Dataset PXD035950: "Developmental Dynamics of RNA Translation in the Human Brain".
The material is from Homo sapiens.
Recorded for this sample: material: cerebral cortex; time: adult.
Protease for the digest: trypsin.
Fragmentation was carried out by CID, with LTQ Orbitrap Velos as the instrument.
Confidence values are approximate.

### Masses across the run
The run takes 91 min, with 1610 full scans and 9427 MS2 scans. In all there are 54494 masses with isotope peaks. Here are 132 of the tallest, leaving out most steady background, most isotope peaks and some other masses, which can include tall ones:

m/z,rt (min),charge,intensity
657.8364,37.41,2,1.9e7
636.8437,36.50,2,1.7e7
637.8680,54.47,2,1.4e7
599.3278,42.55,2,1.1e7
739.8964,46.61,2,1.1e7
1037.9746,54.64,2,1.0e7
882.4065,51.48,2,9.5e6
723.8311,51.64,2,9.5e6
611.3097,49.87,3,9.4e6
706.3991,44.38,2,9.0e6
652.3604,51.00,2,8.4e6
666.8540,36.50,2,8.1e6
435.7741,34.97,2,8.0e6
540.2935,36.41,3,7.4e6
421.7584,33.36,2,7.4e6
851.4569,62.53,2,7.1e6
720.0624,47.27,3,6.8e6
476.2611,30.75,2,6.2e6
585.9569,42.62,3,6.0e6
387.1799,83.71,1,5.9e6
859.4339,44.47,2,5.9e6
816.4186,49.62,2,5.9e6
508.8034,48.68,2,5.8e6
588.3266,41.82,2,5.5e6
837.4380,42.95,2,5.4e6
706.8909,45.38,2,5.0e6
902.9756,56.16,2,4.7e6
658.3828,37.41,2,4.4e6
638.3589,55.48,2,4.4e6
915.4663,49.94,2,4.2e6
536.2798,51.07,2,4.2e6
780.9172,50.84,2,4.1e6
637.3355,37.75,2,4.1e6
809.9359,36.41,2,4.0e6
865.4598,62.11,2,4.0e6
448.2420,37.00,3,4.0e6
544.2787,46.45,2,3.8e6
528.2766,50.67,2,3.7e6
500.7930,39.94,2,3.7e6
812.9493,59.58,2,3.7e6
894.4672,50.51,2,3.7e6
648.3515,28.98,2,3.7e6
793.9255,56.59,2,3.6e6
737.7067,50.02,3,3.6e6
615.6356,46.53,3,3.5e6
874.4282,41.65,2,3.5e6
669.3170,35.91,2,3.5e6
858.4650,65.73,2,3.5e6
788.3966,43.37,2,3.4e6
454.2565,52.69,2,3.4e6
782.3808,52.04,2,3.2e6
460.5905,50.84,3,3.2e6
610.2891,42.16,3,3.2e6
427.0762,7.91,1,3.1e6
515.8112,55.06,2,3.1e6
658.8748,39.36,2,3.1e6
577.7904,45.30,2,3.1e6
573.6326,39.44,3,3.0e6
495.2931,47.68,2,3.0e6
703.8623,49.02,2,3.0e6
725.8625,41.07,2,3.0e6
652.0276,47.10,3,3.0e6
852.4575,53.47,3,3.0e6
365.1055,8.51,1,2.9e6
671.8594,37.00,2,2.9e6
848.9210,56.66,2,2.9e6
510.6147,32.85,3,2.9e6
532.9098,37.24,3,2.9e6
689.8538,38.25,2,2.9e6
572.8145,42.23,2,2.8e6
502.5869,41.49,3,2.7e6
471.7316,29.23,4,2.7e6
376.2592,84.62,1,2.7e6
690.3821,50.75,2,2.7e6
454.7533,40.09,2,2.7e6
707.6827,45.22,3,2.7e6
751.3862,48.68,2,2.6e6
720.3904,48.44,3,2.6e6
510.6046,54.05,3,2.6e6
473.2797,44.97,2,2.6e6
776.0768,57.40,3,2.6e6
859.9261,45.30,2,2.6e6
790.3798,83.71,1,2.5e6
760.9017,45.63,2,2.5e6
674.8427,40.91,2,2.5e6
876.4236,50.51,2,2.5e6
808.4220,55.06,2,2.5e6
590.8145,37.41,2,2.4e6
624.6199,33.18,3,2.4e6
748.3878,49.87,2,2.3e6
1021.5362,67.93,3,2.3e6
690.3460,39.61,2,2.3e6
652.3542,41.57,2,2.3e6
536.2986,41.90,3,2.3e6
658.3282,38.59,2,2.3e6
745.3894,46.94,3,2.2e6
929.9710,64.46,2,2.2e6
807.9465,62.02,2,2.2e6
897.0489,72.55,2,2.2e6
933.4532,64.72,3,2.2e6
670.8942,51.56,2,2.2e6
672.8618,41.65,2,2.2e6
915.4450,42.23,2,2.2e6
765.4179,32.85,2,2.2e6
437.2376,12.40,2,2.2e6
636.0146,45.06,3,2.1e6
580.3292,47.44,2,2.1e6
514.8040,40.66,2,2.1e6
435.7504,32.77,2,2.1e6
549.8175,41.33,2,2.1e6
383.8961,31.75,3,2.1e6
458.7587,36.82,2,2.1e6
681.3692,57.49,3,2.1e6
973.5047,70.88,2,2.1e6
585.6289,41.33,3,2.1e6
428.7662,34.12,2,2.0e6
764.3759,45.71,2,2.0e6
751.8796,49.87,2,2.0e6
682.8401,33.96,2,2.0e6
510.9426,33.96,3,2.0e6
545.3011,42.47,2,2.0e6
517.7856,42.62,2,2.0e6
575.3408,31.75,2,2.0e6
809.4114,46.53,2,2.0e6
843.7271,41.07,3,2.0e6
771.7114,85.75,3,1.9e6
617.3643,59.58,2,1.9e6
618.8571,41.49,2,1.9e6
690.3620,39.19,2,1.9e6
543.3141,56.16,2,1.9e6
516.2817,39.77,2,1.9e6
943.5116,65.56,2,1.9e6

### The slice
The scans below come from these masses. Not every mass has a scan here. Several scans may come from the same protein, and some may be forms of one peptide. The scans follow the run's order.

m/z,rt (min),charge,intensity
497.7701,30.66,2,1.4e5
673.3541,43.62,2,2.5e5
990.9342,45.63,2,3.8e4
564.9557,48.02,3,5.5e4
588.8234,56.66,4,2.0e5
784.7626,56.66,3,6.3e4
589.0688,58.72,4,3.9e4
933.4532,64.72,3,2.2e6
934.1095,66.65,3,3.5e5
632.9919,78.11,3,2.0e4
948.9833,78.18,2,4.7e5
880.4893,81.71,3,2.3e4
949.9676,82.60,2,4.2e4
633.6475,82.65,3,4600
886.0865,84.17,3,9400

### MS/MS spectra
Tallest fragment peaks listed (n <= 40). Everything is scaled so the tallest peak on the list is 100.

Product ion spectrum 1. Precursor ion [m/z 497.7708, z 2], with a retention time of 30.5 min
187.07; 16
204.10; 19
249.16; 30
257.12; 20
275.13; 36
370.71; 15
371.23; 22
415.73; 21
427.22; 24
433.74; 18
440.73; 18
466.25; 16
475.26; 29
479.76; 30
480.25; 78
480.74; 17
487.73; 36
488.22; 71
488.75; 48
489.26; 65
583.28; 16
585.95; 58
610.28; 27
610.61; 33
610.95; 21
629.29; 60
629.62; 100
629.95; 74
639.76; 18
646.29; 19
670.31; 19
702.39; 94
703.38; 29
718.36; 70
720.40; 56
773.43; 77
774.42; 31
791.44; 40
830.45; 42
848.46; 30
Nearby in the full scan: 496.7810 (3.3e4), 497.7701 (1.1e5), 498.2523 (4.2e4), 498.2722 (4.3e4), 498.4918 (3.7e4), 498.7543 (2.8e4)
Annotated peaks: 187.07: y2-NH3, 204.10: y2, 257.12: y3-H2O, 275.13: y3, 415.73: b8-H2O²⁺, 489.26: prec-NH3²⁺, 702.39: b6-H2O, 703.38: b6-NH3, 720.40: b6, 773.43: b7-H2O, 774.42: b7-NH3, 791.44: b7, 830.45: b8-H2O, 848.46: b8
Suggested sequence: EIVHIQAGQ - long shot / EIVHLQAGQ - long shot

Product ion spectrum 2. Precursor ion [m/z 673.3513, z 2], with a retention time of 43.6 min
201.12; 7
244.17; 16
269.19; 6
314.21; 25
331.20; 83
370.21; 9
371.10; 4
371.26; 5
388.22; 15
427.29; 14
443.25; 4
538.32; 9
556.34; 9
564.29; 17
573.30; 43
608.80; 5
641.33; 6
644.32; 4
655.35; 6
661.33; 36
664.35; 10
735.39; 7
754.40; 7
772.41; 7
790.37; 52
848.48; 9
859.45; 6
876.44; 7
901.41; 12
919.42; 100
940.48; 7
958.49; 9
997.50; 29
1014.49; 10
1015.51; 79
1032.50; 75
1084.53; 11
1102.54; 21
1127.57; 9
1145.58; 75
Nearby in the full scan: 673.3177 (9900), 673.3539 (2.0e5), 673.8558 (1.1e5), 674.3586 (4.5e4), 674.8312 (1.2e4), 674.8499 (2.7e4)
Annotated peaks: 201.12: b2, 244.17: y2, 314.21: b3, 331.20: y3, 370.21: y4-H2O, 388.22: y4, 427.29: b4, 538.32: b5-H2O, 564.29: y10-H2O²⁺, 573.30: y10²⁺, 661.33: y6, 664.35: prec-H2O²⁺, 754.40: b7-H2O, 772.41: b7, 790.37: y7, 901.41: y8-H2O, 919.42: y8, 940.48: b8-H2O, 958.49: b8, 997.50: b9-H2O, 1014.49: y9-H2O, 1015.51: b9, 1032.50: y9, 1084.53: b10-H2O, 1102.54: b10, 1127.57: y10-H2O, 1145.58: y10
Suggested sequence: TVIIEQ[Deamidated]SWGSPK - near certain

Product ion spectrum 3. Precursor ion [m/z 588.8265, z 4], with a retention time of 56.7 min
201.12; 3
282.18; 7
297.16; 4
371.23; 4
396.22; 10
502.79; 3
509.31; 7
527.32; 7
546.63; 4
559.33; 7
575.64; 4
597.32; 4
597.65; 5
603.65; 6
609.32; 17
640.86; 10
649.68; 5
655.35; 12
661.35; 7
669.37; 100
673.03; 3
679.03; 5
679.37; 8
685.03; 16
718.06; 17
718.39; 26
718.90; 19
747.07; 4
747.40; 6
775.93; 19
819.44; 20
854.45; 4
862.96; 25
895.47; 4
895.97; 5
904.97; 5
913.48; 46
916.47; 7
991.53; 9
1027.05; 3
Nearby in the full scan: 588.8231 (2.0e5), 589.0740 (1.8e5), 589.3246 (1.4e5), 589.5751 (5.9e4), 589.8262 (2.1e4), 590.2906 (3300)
Annotated peaks: 201.12: b2, 282.18: b3-H2O, 371.23: b4, 502.79: y9²⁺, 509.31: b6-H2O, 527.32: b6, 546.63: y15³⁺, 559.33: y10²⁺, 575.64: y16³⁺, 609.32: y17³⁺, 640.86: y11²⁺, 661.35: y19³⁺, 669.37: y12²⁺, 685.03: y20³⁺, 718.06: y21³⁺, 718.39: y21³⁺ isotope, 718.90: y13²⁺, 747.07: y22³⁺, 747.40: y22³⁺ isotope, 775.93: y14²⁺, 819.44: y15²⁺, 854.45: y16-NH3²⁺, 862.96: y16²⁺, 904.97: y17-NH3²⁺, 913.48: y17²⁺, 916.47: b10, 991.53: y19²⁺, 1027.05: y20²⁺
Suggested sequence: ISVAGVTSSNVGYLAHAIHQVTK - very likely

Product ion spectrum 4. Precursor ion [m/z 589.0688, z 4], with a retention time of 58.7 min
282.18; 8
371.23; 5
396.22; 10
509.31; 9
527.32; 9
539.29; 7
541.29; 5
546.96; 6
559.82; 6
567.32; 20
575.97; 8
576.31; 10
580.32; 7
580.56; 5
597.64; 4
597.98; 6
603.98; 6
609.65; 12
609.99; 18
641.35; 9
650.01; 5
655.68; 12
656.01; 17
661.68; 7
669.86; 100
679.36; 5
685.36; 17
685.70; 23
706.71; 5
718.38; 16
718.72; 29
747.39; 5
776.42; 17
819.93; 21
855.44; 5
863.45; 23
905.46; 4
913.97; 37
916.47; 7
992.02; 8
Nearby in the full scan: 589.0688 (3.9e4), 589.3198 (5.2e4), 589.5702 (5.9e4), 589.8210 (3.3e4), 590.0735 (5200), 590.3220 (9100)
Against scan 3, the neutral mass is about 0.97 Da heavier. Recurring here: that scan's b4, b6 and b10. Shifted by that mass, divided by the ion's charge: that scan's y10²⁺ to 559.82, y11²⁺ to 641.35, y12²⁺ to 669.86, y14²⁺ to 776.42, y15²⁺ to 819.93.
Annotated peaks: 282.18: b3-H2O, 371.23: b4, 509.31: b6-H2O, 527.32: b6, 546.96: y15³⁺, 559.82: y10²⁺, 575.97: y16³⁺, 576.31: y16³⁺ isotope, 609.65: y17³⁺, 609.99: y17³⁺ isotope, 641.35: y11²⁺, 661.68: y19³⁺, 669.86: y12²⁺, 685.36: y20³⁺, 685.70: y20³⁺ isotope, 718.38: y21³⁺, 718.72: y21³⁺ isotope, 747.39: y22³⁺, 776.42: y14²⁺, 819.93: y15²⁺, 863.45: y16²⁺, 905.46: y17-NH3²⁺, 913.97: y17²⁺, 916.47: b10, 992.02: y19²⁺
Suggested sequence: ISVAGVTSSNVGYLAHAIHQ[Deamidated]VTK - likely

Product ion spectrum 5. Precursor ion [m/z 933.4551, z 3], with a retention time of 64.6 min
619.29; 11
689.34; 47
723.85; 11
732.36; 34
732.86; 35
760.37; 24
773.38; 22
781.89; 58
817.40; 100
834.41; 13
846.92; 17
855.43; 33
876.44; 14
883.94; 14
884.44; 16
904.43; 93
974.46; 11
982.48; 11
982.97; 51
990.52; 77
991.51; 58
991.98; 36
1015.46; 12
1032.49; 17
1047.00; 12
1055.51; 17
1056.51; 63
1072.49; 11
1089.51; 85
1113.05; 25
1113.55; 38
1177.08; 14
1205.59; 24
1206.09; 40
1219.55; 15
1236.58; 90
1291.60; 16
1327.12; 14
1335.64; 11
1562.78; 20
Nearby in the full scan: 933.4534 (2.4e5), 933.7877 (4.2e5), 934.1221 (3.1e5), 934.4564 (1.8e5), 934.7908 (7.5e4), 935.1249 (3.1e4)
Annotated peaks: 689.34: y6, 723.85: b13-NH3²⁺, 732.36: b13²⁺, 732.86: y14-H2O²⁺, 760.37: y7, 773.38: b14-NH3²⁺, 781.89: b14²⁺, 817.40: y8, 834.41: b8, 846.92: b15-NH3²⁺, 855.43: b15²⁺, 883.94: b16²⁺, 884.44: b16²⁺ isotope, 904.43: y9, 974.46: y18-NH3²⁺, 982.48: b18-H2O²⁺, 982.97: y18²⁺, 990.52: b9, 1015.46: y10-NH3, 1032.49: y10, 1047.00: b20-NH3²⁺, 1055.51: b20²⁺, 1056.51: y19²⁺, 1072.49: y11-NH3, 1089.51: y11, 1113.05: y20²⁺, 1113.55: y20²⁺ isotope, 1177.08: y21²⁺, 1205.59: y22²⁺, 1206.09: y22²⁺ isotope, 1219.55: y12-NH3, 1236.58: y12, 1335.64: y13, 1562.78: b14
Suggested sequence: SGPFGQIFRPDNFVFGQSGAGNNWAK - near certain

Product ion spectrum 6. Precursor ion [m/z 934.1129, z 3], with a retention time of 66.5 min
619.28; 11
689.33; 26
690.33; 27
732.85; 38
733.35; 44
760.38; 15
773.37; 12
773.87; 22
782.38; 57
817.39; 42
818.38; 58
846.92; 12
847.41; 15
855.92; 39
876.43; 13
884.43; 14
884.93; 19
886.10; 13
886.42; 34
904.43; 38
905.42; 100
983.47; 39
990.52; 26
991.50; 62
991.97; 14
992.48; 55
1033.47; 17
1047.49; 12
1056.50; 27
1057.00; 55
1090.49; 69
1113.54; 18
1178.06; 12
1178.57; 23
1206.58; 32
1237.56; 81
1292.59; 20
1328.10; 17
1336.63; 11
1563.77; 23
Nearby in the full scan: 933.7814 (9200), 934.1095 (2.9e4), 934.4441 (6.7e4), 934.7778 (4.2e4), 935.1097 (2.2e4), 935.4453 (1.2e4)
Relative to scan 5, this peptide measures about 1.97 Da heavier. Shared peaks include scan 5's y6, y7, y8 and y9. Moved by the same mass, divided by the ion's charge: that scan's b20²⁺ to 1056.50, y21²⁺ to 1178.06, y22²⁺ to 1206.58.
Annotated peaks: 619.28: y12²⁺, 689.33: y6, 732.85: b13²⁺, 733.35: y14-H2O²⁺, 760.38: y7, 773.37: b14-H2O²⁺, 773.87: b14-NH3²⁺, 782.38: b14²⁺, 817.39: y8, 846.92: b15-H2O²⁺, 847.41: b15-H2O²⁺ isotope, 855.92: b15²⁺, 884.43: b16²⁺, 884.93: b16²⁺ isotope, 886.10: y24³⁺, 886.42: y9-H2O, 904.43: y9, 905.42: y17²⁺, 983.47: y18²⁺, 991.50: b9, 1033.47: y10, 1047.49: b20-H2O²⁺, 1056.50: b20²⁺, 1057.00: y19²⁺, 1090.49: y11, 1113.54: y20²⁺, 1178.06: y21²⁺, 1178.57: y21²⁺ isotope, 1206.58: y22²⁺, 1237.56: y12, 1336.63: y13, 1563.77: b14
Suggested sequence: SGPFGQ[Deamidated]IFRPDNFVFGQ[Deamidated]SGAGNNWAK - very likely

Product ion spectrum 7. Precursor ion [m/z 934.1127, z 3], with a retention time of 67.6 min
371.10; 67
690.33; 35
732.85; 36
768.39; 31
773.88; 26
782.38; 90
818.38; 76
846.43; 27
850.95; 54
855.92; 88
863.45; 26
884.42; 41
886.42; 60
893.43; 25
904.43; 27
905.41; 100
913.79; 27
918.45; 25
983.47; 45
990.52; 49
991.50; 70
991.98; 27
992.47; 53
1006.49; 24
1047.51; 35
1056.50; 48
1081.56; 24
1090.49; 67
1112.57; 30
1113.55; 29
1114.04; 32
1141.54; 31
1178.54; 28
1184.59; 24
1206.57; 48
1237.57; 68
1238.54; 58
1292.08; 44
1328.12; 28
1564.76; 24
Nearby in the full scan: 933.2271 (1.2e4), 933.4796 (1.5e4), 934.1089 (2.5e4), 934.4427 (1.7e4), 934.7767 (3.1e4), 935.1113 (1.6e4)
Annotated peaks: 690.33: y6, 732.85: b13²⁺, 773.88: b14-NH3²⁺, 782.38: b14²⁺, 818.38: y8, 855.92: b15²⁺, 884.42: b16²⁺, 905.41: y9, 983.47: b18-NH3²⁺, 990.52: b9, 991.98: b18²⁺, 992.47: b18²⁺ isotope, 1090.49: y11, 1114.04: y20²⁺, 1141.54: b22²⁺, 1184.59: b11-H2O, 1206.57: y22²⁺, 1237.57: y12, 1292.08: b24²⁺
Suggested sequence: SGPFGQIFRPDN[Deamidated]FVFGQSGAGNN[Deamidated]WAK - long shot / SGPFGQ[Deamidated]IFRPDNFVFGQSGAGNN[Deamidated]WAK - long shot / SGPFGQIFRPDN[Deamidated]FVFGQSGAGN[Deamidated]NWAK - long shot / SGPFGQ[Deamidated]IFRPDNFVFGQSGAGN[Deamidated]NWAK - long shot

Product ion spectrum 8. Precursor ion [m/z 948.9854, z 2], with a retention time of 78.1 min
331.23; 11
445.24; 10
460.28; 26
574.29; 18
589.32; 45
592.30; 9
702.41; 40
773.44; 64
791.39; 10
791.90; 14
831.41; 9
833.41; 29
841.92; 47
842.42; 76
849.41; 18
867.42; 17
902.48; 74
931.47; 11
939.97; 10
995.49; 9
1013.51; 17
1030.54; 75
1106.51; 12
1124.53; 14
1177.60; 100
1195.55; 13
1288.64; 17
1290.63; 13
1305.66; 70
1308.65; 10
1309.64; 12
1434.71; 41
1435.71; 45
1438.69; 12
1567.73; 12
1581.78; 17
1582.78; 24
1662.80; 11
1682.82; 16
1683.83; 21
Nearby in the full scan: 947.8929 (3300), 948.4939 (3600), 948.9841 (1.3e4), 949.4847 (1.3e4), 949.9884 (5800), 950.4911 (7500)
Annotated peaks: 331.23: y3, 445.24: b4-H2O, 460.28: y4, 574.29: b5-H2O, 589.32: y5, 592.30: b5, 773.44: y7, 791.39: y13²⁺, 791.90: y13²⁺ isotope, 833.41: y14-NH3²⁺, 841.92: y14²⁺, 842.42: y14²⁺ isotope, 849.41: b7-H2O, 867.42: b7, 902.48: y8, 939.97: prec-H2O²⁺, 995.49: b8, 1013.51: y9-NH3, 1030.54: y9, 1106.51: b9-H2O, 1124.53: b9, 1177.60: y10, 1288.64: y11-NH3, 1290.63: b11-H2O, 1305.66: y11, 1308.65: b11, 1309.64: b11 isotope, 1434.71: y12, 1435.71: y12 isotope, 1581.78: y13, 1582.78: y13 isotope, 1682.82: y14, 1683.83: y14 isotope
Suggested sequence: TITFEQFQEALEELAK - near certain

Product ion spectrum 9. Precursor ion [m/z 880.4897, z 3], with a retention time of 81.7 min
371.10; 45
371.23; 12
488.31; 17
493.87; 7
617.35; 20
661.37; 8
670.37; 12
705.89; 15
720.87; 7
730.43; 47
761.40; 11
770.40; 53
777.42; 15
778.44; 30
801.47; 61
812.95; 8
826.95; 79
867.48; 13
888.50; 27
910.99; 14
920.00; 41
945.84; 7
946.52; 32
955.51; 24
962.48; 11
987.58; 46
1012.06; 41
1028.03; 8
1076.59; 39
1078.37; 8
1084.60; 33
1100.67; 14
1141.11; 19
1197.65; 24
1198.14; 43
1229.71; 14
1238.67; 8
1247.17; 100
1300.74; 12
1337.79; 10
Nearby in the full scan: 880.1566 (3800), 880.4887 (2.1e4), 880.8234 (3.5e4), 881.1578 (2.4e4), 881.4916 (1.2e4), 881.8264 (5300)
Annotated peaks: 488.31: y4, 617.35: y5, 661.37: b13-H2O²⁺, 670.37: b13²⁺, 705.89: b14²⁺, 730.43: y6, 761.40: b15-H2O²⁺, 770.40: b15²⁺, 778.44: y15²⁺, 801.47: y7, 826.95: b16²⁺, 867.48: b17-H2O²⁺, 888.50: y8, 910.99: b18-H2O²⁺, 920.00: b18²⁺, 946.52: b19-H2O²⁺, 955.51: b19²⁺, 987.58: y9, 1012.06: b20²⁺, 1076.59: b21²⁺, 1084.60: b10, 1100.67: y10, 1141.11: b22²⁺, 1197.65: b23²⁺, 1198.14: y23-H2O²⁺, 1229.71: y11, 1238.67: b24-NH3²⁺, 1247.17: b24²⁺, 1300.74: y12
Suggested sequence: LLVRPTSSETPSAAELVSAIEELVK - near certain

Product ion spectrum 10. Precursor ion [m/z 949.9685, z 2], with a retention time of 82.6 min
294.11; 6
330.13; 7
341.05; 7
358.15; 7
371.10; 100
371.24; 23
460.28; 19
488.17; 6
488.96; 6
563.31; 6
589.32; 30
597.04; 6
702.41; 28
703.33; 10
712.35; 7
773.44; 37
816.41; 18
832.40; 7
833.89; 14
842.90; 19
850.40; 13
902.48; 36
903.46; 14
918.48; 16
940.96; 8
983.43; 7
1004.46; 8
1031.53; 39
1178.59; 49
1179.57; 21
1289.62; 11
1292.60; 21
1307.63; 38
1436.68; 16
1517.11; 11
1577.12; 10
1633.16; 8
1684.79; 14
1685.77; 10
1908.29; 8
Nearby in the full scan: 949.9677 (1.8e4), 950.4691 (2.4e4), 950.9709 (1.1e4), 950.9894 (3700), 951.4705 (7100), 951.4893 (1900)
Against scan 8, the neutral mass is about 1.97 Da heavier. Shared peaks include scan 8's y4, y5, y7 and y8. Moved by the same mass, divided by the ion's charge: scan 8's y11 to 1307.63, y12 to 1436.68, y14 to 1684.79, y14²⁺ to 842.90.
Annotated peaks: 330.13: internal Q[Deamidated]EA, 460.28: y4, 589.32: y5, 702.41: y6, 703.33: b6-H2O, 773.44: y7, 833.89: y14-H2O²⁺, 842.90: y14²⁺, 850.40: b7-H2O, 902.48: y8, 940.96: prec-H2O²⁺, 1031.53: y9, 1178.59: y10, 1289.62: y11-H2O, 1292.60: b11-H2O, 1307.63: y11, 1436.68: y12, 1684.79: y14
Suggested sequence: TITFEQ[Deamidated]FQ[Deamidated]EALEELAK - near certain

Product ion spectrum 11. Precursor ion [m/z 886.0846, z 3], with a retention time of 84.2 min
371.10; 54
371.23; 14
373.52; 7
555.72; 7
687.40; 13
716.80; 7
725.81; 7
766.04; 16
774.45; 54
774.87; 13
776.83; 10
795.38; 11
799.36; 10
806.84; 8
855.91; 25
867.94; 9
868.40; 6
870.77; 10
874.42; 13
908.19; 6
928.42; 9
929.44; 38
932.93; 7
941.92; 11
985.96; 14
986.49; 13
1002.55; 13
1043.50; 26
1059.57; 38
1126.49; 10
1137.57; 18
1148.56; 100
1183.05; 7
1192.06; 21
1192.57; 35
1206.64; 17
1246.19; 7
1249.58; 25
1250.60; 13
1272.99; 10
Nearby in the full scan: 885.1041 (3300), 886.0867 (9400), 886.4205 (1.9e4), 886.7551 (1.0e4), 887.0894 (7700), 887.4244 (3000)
Annotated peaks: 371.23: y3-NH3, 687.40: y6, 774.45: y7, 855.91: y15²⁺, 929.44: y16²⁺, 985.96: y17²⁺, 1002.55: y9, 1043.50: y18²⁺, 1059.57: y10, 1148.56: y20²⁺, 1183.05: y21-H2O²⁺, 1192.06: y21²⁺, 1192.57: y21²⁺ isotope, 1206.64: y11, 1249.58: y22²⁺
Suggested sequence: ASDSPIDLFYGDFFGDISEAVIQK plus a sodium ion in place of a proton (+21.982 Da), site not determined - very likely

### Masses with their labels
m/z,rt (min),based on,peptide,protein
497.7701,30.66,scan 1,EIVHIQAGQ (only a guess),"TUBB2A (or a close relative), if the peptide is right"
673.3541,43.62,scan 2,TVIIEQ[Deamidated]SWGSPK,HSPD1
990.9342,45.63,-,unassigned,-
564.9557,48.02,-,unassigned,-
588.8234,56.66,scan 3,ISVAGVTSSNVGYLAHAIHQVTK,GOT2
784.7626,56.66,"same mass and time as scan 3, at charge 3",ISVAGVTSSNVGYLAHAIHQVTK,GOT2
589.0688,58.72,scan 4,ISVAGVTSSNVGYLAHAIHQ[Deamidated]VTK (uncertain),"GOT2, if the peptide is right"
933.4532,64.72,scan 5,SGPFGQIFRPDNFVFGQSGAGNNWAK,TUBB2A (or a close relative)
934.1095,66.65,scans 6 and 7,SGPFGQ[Deamidated]IFRPDNFVFGQ[Deamidated]SGAGNNWAK,TUBB2A (or a close relative)
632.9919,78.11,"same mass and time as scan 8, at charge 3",TITFEQFQEALEELAK,TPPP
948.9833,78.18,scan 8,TITFEQFQEALEELAK,TPPP
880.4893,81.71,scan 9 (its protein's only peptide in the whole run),LLVRPTSSETPSAAELVSAIEELVK,TRIO (rests on one peptide)
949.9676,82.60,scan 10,TITFEQ[Deamidated]FQ[Deamidated]EALEELAK,TPPP
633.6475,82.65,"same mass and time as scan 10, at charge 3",TITFEQ[Deamidated]FQ[Deamidated]EALEELAK,TPPP
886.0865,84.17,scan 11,"ASDSPIDLFYGDFFGDISEAVIQK plus a sodium ion in place of a proton (+21.982 Da), site not determined",GDA